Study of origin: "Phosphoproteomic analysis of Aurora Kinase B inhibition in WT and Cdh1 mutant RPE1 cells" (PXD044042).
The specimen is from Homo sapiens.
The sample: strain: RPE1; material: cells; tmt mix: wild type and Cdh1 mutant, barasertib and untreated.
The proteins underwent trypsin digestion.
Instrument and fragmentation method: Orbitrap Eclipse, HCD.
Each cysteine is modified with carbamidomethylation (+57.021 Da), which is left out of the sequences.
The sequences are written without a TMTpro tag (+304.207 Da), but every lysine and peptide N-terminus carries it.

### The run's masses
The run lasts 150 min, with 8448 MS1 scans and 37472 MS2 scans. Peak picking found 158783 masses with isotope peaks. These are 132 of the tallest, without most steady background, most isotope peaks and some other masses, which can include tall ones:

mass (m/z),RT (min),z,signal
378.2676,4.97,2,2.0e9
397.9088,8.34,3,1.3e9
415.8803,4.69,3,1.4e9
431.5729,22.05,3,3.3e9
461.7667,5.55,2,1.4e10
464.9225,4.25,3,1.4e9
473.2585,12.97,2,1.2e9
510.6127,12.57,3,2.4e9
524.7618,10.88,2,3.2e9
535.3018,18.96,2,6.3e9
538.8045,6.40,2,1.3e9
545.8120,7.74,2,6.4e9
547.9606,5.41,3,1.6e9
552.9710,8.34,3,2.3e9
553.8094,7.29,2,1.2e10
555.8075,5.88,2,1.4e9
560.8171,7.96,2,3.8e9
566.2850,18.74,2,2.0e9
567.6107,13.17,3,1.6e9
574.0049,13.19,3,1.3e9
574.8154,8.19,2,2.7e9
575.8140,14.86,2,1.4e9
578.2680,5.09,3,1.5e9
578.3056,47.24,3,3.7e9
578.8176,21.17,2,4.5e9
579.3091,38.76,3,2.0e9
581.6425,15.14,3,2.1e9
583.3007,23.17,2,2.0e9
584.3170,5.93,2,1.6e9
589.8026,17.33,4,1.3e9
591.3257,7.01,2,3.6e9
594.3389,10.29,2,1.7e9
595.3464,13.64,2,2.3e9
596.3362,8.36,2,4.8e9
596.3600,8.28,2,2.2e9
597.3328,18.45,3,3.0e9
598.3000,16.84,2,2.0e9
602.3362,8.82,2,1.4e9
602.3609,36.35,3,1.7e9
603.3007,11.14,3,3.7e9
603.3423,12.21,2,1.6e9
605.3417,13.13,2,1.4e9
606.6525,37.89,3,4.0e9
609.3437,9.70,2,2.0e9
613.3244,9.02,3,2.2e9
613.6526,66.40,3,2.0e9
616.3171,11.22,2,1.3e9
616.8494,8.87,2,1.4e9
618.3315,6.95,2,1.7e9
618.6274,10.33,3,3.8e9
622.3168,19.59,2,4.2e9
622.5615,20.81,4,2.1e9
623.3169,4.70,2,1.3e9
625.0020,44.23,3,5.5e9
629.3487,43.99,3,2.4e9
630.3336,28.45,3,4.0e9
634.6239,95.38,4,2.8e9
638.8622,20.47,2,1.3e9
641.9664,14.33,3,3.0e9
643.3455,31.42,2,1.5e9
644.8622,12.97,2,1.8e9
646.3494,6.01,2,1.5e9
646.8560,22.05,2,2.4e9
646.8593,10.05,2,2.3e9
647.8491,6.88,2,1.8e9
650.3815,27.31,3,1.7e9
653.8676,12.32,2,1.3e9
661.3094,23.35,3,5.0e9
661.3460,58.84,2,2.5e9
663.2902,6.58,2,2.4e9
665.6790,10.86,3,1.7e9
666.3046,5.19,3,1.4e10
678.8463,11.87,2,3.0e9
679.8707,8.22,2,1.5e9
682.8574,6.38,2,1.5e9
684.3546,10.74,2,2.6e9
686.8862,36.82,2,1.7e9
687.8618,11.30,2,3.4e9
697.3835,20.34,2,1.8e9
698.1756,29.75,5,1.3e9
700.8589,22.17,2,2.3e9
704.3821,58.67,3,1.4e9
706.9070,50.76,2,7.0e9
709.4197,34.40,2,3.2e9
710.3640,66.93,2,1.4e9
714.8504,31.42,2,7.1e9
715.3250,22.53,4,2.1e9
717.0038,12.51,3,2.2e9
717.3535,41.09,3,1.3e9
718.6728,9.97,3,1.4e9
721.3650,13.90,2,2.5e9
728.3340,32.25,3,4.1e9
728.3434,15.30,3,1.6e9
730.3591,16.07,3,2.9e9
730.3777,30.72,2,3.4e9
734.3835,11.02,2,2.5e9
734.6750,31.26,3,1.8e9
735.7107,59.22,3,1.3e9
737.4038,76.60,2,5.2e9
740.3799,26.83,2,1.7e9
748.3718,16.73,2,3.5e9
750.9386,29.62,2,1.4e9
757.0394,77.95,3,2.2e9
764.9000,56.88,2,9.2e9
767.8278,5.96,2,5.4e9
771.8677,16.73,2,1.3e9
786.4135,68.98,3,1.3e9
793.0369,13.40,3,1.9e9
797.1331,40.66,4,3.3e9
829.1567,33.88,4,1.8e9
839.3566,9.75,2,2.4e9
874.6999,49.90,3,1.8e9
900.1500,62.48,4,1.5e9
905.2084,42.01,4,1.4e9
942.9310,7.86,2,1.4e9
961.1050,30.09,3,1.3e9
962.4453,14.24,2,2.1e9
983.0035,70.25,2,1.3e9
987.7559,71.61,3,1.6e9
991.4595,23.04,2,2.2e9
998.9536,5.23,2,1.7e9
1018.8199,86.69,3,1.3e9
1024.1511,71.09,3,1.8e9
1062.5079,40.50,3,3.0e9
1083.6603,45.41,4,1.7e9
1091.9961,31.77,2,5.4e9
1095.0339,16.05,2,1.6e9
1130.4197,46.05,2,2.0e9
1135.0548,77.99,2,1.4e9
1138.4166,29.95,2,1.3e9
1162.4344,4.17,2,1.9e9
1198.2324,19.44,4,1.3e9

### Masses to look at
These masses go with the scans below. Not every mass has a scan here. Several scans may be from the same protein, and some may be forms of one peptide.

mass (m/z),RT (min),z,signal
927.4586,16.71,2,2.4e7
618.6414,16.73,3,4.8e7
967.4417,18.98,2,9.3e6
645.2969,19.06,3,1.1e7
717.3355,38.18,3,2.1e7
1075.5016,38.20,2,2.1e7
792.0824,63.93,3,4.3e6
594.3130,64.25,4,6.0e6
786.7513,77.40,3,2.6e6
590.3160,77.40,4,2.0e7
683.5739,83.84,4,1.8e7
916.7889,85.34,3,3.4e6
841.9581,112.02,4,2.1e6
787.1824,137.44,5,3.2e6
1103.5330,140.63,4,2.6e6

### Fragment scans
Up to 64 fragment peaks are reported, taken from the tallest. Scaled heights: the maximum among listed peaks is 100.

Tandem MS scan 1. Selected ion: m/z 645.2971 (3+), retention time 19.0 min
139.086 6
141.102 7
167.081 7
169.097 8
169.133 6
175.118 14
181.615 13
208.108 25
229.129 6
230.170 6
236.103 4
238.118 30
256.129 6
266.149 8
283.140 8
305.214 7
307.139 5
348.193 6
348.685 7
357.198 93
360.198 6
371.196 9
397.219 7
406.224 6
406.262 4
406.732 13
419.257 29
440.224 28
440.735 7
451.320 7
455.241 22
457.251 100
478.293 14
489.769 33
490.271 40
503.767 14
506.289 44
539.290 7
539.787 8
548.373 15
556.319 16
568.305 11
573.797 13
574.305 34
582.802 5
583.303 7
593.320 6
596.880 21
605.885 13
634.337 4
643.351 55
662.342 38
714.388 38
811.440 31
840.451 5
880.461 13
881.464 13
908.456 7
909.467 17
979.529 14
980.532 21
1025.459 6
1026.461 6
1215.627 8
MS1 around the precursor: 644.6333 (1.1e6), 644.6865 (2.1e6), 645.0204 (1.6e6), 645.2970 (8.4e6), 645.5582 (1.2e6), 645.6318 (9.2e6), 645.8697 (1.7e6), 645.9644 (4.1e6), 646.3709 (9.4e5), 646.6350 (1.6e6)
Rank 1: NSSS[Phospho]PVS[Phospho]PASVPGQR (prob. 0.98)
Source protein: Probable E3 ubiquitin-protein ligase IRF2BPL (IRF2BPL, Q9H1B7)
Peak annotations:
  141.102 internal PA-CO
  169.097 internal PA
  175.118 y_1
  229.129 y_4 2+
  238.118 internal PAS-H2O
  256.129 internal PAS
  283.140 internal PGQ
  305.214 tag ion
  360.198 y_3
  397.219 y_8-H2O 2+
  406.224 y_8 2+
  419.257 b_1
  440.224 y_4-NH3
  440.735 y_9-H3PO4 2+
  457.251 y_4
  478.293 a_2
  490.271 y_10-H3PO4 2+
  506.289 b_2
  539.290 y_5-NH3
  556.319 y_5
  593.320 b_3
  643.351 y_6
  662.342 b_4-H3PO4
  714.388 y_7
  811.440 y_8
  880.461 y_9-H3PO4
  881.464 y_9-H3PO4 isotope
  979.529 y_10-H3PO4
  1025.459 b_7-H3PO4
  1026.461 b_7-H3PO4 isotope

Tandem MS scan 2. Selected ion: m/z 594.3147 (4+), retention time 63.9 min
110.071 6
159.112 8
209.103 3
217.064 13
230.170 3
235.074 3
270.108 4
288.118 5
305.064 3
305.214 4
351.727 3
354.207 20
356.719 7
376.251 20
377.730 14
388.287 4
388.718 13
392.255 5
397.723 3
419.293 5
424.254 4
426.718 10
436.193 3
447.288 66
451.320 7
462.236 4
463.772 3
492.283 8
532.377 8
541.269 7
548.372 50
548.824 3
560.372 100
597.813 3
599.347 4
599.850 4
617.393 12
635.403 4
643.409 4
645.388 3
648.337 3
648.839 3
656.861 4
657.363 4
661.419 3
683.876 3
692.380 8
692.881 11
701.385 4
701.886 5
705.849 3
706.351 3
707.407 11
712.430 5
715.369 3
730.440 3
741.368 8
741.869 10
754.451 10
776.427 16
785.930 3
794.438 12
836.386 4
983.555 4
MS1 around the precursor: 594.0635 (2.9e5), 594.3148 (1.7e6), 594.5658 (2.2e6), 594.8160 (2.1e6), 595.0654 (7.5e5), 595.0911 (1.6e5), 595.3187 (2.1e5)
Rank 1: AALM[Oxidation]SVADTLGTAHS[Phospho]PK (prob. 0.99)
Source protein: Probable E3 ubiquitin-protein ligase IRF2BPL (IRF2BPL, Q9H1B7)
Peak annotations:
  110.071 imm(H)
  209.103 internal AH
  217.064 internal M[Oxidation]S-H2O
  235.074 internal M[Oxidation]S
  270.108 internal ADT-H2O
  288.118 internal ADT
  305.064 internal HS[Phospho]
  305.214 tag ion
  376.251 b_1
  377.730 y_4-H3PO4 2+
  419.293 a_2
  426.718 y_4 2+
  447.288 b_2
  451.320 y_1
  462.236 y_5 2+
  463.772 y_6-H3PO4 2+
  492.283 y_7-H3PO4 2+
  532.377 a_3
  541.269 y_7 2+
  548.372 y_2
  548.824 y_8-H3PO4 2+
  560.372 b_3
  597.813 y_8 2+
  599.347 y_9-H3PO4 2+
  599.850 y_9-H3PO4 2+ isotope
  617.393 y_3-H3PO4
  643.409 b_4-CH4SO
  648.337 y_9 2+
  648.839 y_9 2+ isotope
  656.861 y_10-H3PO4 2+
  657.363 y_10-H3PO4 2+ isotope
  692.380 y_11-H3PO4 2+
  692.881 y_11-H3PO4 2+ isotope
  705.849 y_10 2+
  706.351 y_10 2+ isotope
  707.407 b_4
  715.369 y_3
  730.440 b_5-CH4SO
  741.368 y_11 2+
  741.869 y_11 2+ isotope
  754.451 y_4-H3PO4
  776.427 b_5-H2O
  794.438 b_5
  983.555 y_7-H3PO4

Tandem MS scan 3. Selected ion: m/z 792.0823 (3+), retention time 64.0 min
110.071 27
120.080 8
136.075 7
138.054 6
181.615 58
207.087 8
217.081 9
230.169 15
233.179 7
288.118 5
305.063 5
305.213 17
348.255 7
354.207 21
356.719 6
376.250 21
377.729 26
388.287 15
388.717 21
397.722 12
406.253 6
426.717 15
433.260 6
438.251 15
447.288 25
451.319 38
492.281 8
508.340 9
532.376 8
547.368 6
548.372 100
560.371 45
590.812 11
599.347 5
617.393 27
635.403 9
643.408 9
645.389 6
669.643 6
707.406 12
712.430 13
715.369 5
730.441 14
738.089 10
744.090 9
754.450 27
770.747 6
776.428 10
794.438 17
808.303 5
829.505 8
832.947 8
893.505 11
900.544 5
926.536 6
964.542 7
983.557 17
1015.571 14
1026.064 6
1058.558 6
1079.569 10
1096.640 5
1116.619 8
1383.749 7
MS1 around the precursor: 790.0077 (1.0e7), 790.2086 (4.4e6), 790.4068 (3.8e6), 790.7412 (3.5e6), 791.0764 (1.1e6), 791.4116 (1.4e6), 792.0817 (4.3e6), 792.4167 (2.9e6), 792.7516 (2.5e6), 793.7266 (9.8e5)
The same neutral mass as scan 2, at another charge and at about the same time. Recurring here: that scan's b_2, b_3, b_4, b_5, y_1, y_2, y_3 and y_4 2+.
Rank 1: AALM[Oxidation]SVADTLGTAHS[Phospho]PK (prob. 0.99)
Source protein: Probable E3 ubiquitin-protein ligase IRF2BPL (IRF2BPL, Q9H1B7)
Peak annotations:
  110.071 imm(H)
  217.081 internal DT
  288.118 internal ADT
  305.063 internal HS[Phospho]
  305.213 tag ion
  348.255 a_1
  376.250 b_1
  377.729 y_4-H3PO4 2+
  426.717 y_4 2+
  447.288 b_2
  451.319 y_1
  492.281 y_7-H3PO4 2+
  532.376 a_3
  548.372 y_2
  560.371 b_3
  599.347 y_9-H3PO4 2+
  617.393 y_3-H3PO4
  643.408 b_4-CH4SO
  707.406 b_4
  715.369 y_3
  730.441 b_5-CH4SO
  754.450 y_4-H3PO4
  770.747 p-CH4SO 3+
  776.428 b_5-H2O
  794.438 b_5
  829.505 b_6-CH4SO
  893.505 b_6
  900.544 b_7-CH4SO
  926.536 y_6-H3PO4
  964.542 b_7
  983.557 y_7-H3PO4
  1015.571 b_8-CH4SO
  1079.569 b_8
  1096.640 y_8-H3PO4
  1116.619 b_9-CH4SO
  1383.749 y_11-H3PO4

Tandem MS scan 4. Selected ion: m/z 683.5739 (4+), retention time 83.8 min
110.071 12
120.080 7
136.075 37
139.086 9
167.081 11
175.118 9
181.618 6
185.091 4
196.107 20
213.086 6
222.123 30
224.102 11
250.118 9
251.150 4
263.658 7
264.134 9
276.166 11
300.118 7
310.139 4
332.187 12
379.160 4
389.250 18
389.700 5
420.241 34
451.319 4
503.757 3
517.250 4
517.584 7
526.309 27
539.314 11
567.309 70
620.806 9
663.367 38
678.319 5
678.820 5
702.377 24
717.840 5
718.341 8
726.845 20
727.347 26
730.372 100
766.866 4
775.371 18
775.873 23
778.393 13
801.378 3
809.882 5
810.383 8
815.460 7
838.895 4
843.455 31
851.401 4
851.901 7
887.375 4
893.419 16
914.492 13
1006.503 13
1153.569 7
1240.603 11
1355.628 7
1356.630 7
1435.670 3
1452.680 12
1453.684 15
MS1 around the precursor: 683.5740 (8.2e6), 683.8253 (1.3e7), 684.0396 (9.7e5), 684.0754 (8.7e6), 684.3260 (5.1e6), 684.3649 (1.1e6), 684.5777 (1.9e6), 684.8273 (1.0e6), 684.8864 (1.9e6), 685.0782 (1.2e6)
Rank 1: DFYLATS[Phospho]PPDSFLDDHHLTR (prob. 0.98)
Source protein: 5'-AMP-activated protein kinase catalytic subunit alpha-1 (PRKAA1, Q13131)
Peak annotations:
  110.071 imm(H)
  120.080 imm(F)
  136.075 imm(Y)
  175.118 y_1
  185.091 internal PD-CO
  213.086 internal PD
  251.150 internal HL
  263.658 y_4 2+
  276.166 y_2
  300.118 internal PDS
  310.139 internal PPD
  332.187 y_5 2+
  389.250 y_3
  389.700 y_6 2+
  420.241 b_1
  503.757 y_8 2+
  517.250 y_13 3+
  526.309 y_4
  539.314 a_2
  567.309 b_2
  620.806 y_10 2+
  663.367 y_5
  678.319 y_11 2+
  678.820 y_11 2+ isotope
  702.377 a_3
  717.840 y_12-H2O 2+
  718.341 y_12-H2O 2+ isotope
  726.845 y_12 2+
  727.347 y_12 2+ isotope
  730.372 b_3
  775.371 y_13 2+
  775.873 y_13 2+ isotope
  778.393 y_6
  809.882 y_14-H3PO4 2+
  810.383 y_14-H3PO4 2+ isotope
  815.460 a_4
  843.455 b_4
  893.419 y_7
  914.492 b_5
  1006.503 y_8
  1153.569 y_9
  1240.603 y_10
  1355.628 y_11
  1356.630 y_11 isotope
  1452.680 y_12
  1453.684 y_12 isotope

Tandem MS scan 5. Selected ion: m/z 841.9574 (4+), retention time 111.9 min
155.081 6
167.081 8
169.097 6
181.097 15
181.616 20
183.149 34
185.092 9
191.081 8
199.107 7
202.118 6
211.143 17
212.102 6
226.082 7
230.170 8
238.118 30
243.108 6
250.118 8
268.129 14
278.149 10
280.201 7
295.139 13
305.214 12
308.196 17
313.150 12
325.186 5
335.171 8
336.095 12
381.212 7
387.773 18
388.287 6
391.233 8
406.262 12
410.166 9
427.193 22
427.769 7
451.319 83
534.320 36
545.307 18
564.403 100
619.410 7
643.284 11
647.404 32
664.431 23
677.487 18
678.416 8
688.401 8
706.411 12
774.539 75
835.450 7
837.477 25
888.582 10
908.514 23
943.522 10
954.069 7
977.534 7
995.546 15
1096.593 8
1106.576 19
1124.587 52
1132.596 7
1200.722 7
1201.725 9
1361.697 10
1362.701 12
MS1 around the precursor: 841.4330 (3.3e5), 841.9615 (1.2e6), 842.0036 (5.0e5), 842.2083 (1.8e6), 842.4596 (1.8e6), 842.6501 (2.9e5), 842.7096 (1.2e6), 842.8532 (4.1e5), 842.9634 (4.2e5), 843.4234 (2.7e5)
Rank 1: none found

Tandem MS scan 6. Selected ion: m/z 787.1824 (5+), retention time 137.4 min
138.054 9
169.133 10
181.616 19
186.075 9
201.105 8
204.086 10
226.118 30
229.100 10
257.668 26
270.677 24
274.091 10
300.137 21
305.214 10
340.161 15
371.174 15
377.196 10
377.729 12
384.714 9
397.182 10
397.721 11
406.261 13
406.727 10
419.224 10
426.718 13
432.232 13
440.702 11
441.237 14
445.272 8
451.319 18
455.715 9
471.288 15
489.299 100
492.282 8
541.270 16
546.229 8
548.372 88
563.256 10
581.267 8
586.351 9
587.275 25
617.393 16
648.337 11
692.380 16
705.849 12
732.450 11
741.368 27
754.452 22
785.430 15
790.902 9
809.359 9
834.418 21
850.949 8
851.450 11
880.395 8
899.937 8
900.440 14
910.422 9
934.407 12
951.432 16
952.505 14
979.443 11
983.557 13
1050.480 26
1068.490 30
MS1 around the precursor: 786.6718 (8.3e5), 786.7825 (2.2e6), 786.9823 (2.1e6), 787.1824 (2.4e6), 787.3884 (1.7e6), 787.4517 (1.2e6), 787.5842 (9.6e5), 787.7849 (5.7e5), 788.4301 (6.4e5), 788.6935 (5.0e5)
Rank 1: TT[Phospho]PPESAPQNGPSPMAALMSVADTLGTAHS[Phospho]PK via the M+2 peak (prob. 0.95)
Source protein: Probable E3 ubiquitin-protein ligase IRF2BPL (IRF2BPL, Q9H1B7)
Peak annotations:
  201.105 internal PM-CO
  226.118 internal PQ
  229.100 internal PM
  300.137 internal PMA
  305.214 tag ion
  340.161 internal PQN
  371.174 internal PMAA
  377.729 y_4-H3PO4 2+
  397.182 internal PQNG
  406.261 b_1
  426.718 y_4 2+
  451.319 y_1
  489.299 b_2-H3PO4
  492.282 y_7-H3PO4 2+
  541.270 y_7 2+
  548.372 y_2
  581.267 internal PQNGPS
  586.351 b_3-H3PO4
  587.275 b_2
  617.393 y_3-H3PO4
  648.337 y_9 2+
  692.380 y_11-H3PO4 2+
  705.849 y_10 2+
  741.368 y_11 2+
  754.452 y_4-H3PO4
  785.430 y_13-H3PO4 2+
  790.902 y_12 2+
  834.418 y_13 2+
  850.949 y_14-H3PO4 2+
  851.450 y_14-H3PO4 2+ isotope
  899.937 y_14 2+
  900.440 y_14 2+ isotope
  910.422 b_5
  979.443 b_6-H2O
  983.557 y_7-H3PO4
  1050.480 b_7-H2O
  1068.490 b_7

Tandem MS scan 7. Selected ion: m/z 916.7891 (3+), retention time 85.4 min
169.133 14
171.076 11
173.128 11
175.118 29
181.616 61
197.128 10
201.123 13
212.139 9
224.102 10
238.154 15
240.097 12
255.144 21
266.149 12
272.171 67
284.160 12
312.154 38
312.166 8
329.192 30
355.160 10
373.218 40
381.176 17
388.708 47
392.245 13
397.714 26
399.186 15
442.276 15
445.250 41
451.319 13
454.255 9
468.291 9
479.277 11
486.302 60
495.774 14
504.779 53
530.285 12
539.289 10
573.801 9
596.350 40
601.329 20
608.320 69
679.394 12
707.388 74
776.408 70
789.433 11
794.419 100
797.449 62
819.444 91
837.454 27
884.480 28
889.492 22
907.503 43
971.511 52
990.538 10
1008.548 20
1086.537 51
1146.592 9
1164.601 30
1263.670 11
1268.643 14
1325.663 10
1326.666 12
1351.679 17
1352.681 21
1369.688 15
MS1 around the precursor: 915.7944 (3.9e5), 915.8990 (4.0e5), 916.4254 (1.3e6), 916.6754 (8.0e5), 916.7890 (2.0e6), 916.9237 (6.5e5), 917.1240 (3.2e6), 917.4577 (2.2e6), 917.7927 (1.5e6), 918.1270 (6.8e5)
Rank 1: SSEVSLTSSVTS[Phospho]LDSSPVDLTPR (prob. 0.75); or SSEVSLTS[Phospho]SVTSLDSSPVDLTPR (prob. 0.10); or SSEVSLTSSVT[Phospho]SLDSSPVDLTPR (prob. 0.05)
Source protein: 5'-AMP-activated protein kinase catalytic subunit alpha-1 (PRKAA1, Q13131)
Peak annotations, taking the likeliest candidate:
  169.133 internal PV-CO
  173.128 internal SL-CO
  175.118 y_1
  197.128 internal PV
  201.123 internal SL
  255.144 y_2-NH3
  266.149 internal SPV-H2O
  272.171 y_2
  284.160 internal SPV
  312.154 internal PVD
  373.218 y_3
  392.245 b_1
  399.186 internal SPVD
  468.291 y_4-H2O
  479.277 b_2
  486.302 y_4
  601.329 y_5
  608.320 b_3
  679.394 a_4
  707.388 b_4
  776.408 b_5-H2O
  794.419 b_5
  797.449 y_7
  884.480 y_8
  889.492 b_6-H2O
  907.503 b_6
  971.511 y_9
  990.538 b_7-H2O
  1008.548 b_7
  1086.537 y_10
  1164.601 b_9-H2O
  1263.670 b_10-H2O
  1268.643 y_12-H3PO4
  1369.688 y_13-H3PO4

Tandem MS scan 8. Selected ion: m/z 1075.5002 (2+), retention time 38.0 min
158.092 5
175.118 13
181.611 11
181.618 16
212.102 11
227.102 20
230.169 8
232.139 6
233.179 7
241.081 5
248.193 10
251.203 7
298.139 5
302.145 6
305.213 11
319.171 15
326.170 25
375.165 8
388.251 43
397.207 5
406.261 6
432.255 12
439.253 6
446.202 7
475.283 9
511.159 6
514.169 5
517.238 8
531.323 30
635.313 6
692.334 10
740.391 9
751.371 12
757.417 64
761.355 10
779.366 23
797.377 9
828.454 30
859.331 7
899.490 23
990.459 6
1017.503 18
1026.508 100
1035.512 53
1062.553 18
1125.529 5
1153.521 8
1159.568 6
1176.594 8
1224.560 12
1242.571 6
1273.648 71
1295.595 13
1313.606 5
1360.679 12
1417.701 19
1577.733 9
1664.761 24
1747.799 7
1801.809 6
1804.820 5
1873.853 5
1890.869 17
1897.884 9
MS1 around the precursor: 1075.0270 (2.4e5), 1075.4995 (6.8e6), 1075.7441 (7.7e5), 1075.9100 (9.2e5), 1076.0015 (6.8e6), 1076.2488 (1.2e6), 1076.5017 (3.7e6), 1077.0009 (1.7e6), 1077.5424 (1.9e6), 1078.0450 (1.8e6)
Rank 1: T[Phospho]SCGSPNYAAPEVISGR (prob. 0.90); or TS[Phospho]CGSPNYAAPEVISGR (prob. 0.05)
Source protein: 5'-AMP-activated protein kinase catalytic subunit alpha-1 (PRKAA1, Q13131) (or a close relative)
Peak annotations, taking the likeliest candidate:
  158.092 y_1-NH3
  175.118 y_1
  212.102 internal PN
  227.102 internal PE
  232.139 y_2
  298.139 internal APE
  302.145 y_3-NH3
  305.213 tag ion
  319.171 y_3
  326.170 internal PEV
  375.165 internal PNY
  397.207 internal APEV
  432.255 y_4
  439.253 internal PEVI
  446.202 internal PNYA
  475.283 b_2-H3PO4
  517.238 internal PNYAA
  531.323 y_5
  635.313 b_3-H3PO4
  692.334 b_4-H3PO4
  740.391 y_7-NH3
  757.417 y_7
  779.366 b_5-H3PO4
  828.454 y_8
  859.331 b_5-H2O
  899.490 y_9
  990.459 b_7-H3PO4
  1026.508 p-H3PO4 2+
  1062.553 y_10
  1153.521 b_8-H3PO4
  1159.568 y_11-NH3
  1176.594 y_11
  1224.560 b_9-H3PO4
  1273.648 y_12
  1295.595 b_10-H3PO4
  1360.679 y_13
  1417.701 y_14
  1577.733 y_15
  1664.761 y_16

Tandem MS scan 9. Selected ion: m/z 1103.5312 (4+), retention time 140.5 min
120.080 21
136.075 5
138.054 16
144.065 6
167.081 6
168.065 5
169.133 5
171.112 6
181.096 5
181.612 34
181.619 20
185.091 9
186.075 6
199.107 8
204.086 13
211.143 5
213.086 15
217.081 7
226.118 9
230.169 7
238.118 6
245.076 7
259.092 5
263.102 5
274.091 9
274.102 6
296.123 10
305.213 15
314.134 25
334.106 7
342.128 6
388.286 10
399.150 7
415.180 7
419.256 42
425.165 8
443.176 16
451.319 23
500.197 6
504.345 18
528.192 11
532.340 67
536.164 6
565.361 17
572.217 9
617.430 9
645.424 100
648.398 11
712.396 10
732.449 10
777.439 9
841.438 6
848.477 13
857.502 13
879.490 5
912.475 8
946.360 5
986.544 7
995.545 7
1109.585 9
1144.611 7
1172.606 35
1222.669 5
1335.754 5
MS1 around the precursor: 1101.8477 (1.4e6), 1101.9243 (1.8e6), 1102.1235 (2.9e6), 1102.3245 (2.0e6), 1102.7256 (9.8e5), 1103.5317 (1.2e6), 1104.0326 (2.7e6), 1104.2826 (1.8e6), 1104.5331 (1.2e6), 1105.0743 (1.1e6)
Rank 1: NILPDEGEPTDEETTGDISDSMDFVLLNFAEM[Oxidation]NK (prob. 0.90)
Source protein: Vacuolar protein sorting-associated protein 35 (VPS35, Q96QK1)
Peak annotations:
  120.080 imm(F)
  171.112 internal PT-CO
  181.096 internal PT-H2O
  185.091 internal PD-CO
  199.107 internal PT
  211.143 internal LP
  213.086 internal PD
  217.081 internal TD
  245.076 internal DE
  259.092 internal EE
  263.102 internal DF
  274.102 internal TGD
  296.123 internal PTD-H2O
  305.213 tag ion
  314.134 internal PTD
  334.106 internal DSM
  342.128 internal PDE
  399.150 internal PDEG
  419.256 b_1
  443.176 internal EPTD
  451.319 y_1
  504.345 a_2
  528.192 internal PDEGE
  532.340 b_2
  565.361 y_2
  572.217 internal PTDEE
  617.430 a_3
  645.424 b_3
  648.398 y_3-CH4SO
  712.396 y_3
  777.439 y_4-CH4SO
  841.438 y_4
  848.477 y_5-CH4SO
  857.502 b_5
  912.475 y_5
  986.544 b_6
  995.545 y_6-CH4SO
  1109.585 y_7-CH4SO
  1144.611 a_8
  1172.606 b_8
  1222.669 y_8-CH4SO
  1335.754 y_9-CH4SO

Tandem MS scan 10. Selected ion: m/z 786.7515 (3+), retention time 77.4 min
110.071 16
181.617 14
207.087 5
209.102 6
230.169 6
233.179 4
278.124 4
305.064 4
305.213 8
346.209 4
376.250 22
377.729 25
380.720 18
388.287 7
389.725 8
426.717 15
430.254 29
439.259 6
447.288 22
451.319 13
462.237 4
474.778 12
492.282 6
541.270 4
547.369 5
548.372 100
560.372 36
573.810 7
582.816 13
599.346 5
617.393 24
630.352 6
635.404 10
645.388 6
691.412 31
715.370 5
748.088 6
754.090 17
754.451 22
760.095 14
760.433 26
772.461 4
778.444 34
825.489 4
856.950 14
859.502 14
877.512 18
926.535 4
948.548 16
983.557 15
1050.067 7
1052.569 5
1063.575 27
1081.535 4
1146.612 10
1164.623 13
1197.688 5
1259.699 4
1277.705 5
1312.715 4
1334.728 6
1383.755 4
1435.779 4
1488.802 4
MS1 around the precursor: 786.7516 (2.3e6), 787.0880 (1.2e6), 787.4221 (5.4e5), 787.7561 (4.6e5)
Compared with scan 3, this peptide measures about 15.99 Da lighter. Recurring here: scan 3's b_1, b_2, b_3, y_1, y_2, y_3 and y_4 2+. Shifted by that mass: that scan's b_4 to 691.412, b_5 to 778.444, b_6 to 877.512, b_7 to 948.548, b_8 to 1063.575.
Rank 1: AALMSVADTLGTAHS[Phospho]PK (prob. 0.99)
Source protein: Probable E3 ubiquitin-protein ligase IRF2BPL (IRF2BPL, Q9H1B7)
Peak annotations:
  110.071 imm(H)
  209.102 internal AH
  305.064 internal HS[Phospho]
  305.213 tag ion
  376.250 b_1
  377.729 y_4-H3PO4 2+
  426.717 y_4 2+
  447.288 b_2
  451.319 y_1
  462.237 y_5 2+
  492.282 y_7-H3PO4 2+
  541.270 y_7 2+
  548.372 y_2
  560.372 b_3
  599.346 y_9-H3PO4 2+
  617.393 y_3-H3PO4
  691.412 b_4
  715.370 y_3
  754.090 p-H3PO4 3+
  754.451 y_4-H3PO4
  760.433 b_5-H2O
  778.444 b_5
  825.489 y_5-H3PO4
  856.950 b_15-H3PO4 2+
  859.502 b_6-H2O
  877.512 b_6
  926.535 y_6-H3PO4
  948.548 b_7
  983.557 y_7-H3PO4
  1063.575 b_8
  1081.535 y_7
  1146.612 b_9-H2O
  1164.623 b_9
  1197.688 y_9-H3PO4
  1259.699 b_10-H2O
  1277.705 b_10
  1312.715 y_10-H3PO4
  1334.728 b_11
  1383.755 y_11-H3PO4
  1435.779 b_12
  1488.802 b_13-H2O

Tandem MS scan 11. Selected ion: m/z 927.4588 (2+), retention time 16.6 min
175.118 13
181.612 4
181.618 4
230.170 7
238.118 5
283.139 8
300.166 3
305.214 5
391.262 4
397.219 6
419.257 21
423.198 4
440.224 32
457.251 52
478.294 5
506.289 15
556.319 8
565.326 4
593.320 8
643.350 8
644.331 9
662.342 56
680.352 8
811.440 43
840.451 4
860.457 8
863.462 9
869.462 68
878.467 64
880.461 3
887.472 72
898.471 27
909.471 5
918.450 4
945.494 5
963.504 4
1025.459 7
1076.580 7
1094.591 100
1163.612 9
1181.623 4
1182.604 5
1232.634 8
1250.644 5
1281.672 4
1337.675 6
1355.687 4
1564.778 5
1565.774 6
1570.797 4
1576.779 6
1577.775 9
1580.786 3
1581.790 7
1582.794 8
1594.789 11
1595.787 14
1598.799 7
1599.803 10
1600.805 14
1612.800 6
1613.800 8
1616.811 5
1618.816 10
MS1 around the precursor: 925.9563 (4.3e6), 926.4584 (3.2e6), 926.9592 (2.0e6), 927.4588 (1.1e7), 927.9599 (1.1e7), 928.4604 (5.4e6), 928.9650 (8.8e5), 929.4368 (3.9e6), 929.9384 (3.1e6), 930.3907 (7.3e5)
Against scan 1, this peptide measures about 79.97 Da lighter. The peaks in common include that scan's b_1, b_2, b_3, y_1, y_4, y_5, y_6 and y_8.
Rank 1: NSSS[Phospho]PVSPASVPGQR (prob. 0.98)
Source protein: Probable E3 ubiquitin-protein ligase IRF2BPL (IRF2BPL, Q9H1B7)
Peak annotations:
  175.118 y_1
  283.139 internal PGQ
  305.214 tag ion
  391.262 a_1
  397.219 y_8-H2O 2+
  419.257 b_1
  440.224 y_4-NH3
  457.251 y_4
  478.294 a_2
  506.289 b_2
  556.319 y_5
  565.326 a_3
  593.320 b_3
  643.350 y_6
  662.342 b_4-H3PO4
  811.440 y_8
  878.467 p-H3PO4 2+
  880.461 y_9-H2O
  898.471 y_9
  918.450 p-H2O 2+
  945.494 b_7-H3PO4
  1025.459 b_7-H2O
  1076.580 y_11-H2O
  1094.591 y_11
  1163.612 y_12-H3PO4
  1250.644 y_13-H3PO4
  1337.675 y_14-H3PO4

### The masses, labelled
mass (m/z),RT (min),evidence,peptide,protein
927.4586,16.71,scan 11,NSSS[Phospho]PVSPASVPGQR,IRF2BPL
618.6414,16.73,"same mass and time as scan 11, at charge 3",NSSS[Phospho]PVSPASVPGQR,IRF2BPL
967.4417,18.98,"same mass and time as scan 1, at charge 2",NSSS[Phospho]PVS[Phospho]PASVPGQR,IRF2BPL
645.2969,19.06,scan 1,NSSS[Phospho]PVS[Phospho]PASVPGQR,IRF2BPL
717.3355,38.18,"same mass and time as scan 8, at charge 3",T[Phospho]SCGSPNYAAPEVISGR (site uncertain),PRKAA1 (or a close relative)
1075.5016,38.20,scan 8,T[Phospho]SCGSPNYAAPEVISGR (site uncertain),PRKAA1 (or a close relative)
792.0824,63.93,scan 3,AALM[Oxidation]SVADTLGTAHS[Phospho]PK,IRF2BPL
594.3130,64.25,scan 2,AALM[Oxidation]SVADTLGTAHS[Phospho]PK,IRF2BPL
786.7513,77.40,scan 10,AALMSVADTLGTAHS[Phospho]PK,IRF2BPL
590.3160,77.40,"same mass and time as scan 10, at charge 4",AALMSVADTLGTAHS[Phospho]PK,IRF2BPL
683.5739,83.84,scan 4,DFYLATS[Phospho]PPDSFLDDHHLTR,PRKAA1
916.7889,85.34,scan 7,SSEVSLTSSVTS[Phospho]LDSSPVDLTPR (site uncertain),PRKAA1
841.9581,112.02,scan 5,unknown,-
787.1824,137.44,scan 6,TT[Phospho]PPESAPQNGPSPMAALMSVADTLGTAHS[Phospho]PK via the M+2 peak,IRF2BPL
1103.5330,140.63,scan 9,NILPDEGEPTDEETTGDISDSMDFVLLNFAEM[Oxidation]NK,VPS35

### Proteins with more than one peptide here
- Scans 1, 2, 3, 6, 10 and 11: 3 peptides of Probable E3 ubiquitin-protein ligase IRF2BPL (IRF2BPL, Q9H1B7). These scans cover residues 610-641 and 656-670 of its 796 residues.
- Scans 4, 7 and 8: 3 peptides of 5'-AMP-activated protein kinase catalytic subunit alpha-1 (PRKAA1, Q13131). These scans cover residues 183-199, 350-369 and 516-538 of its 559 residues. 1 of the peptides could also come from a close relative.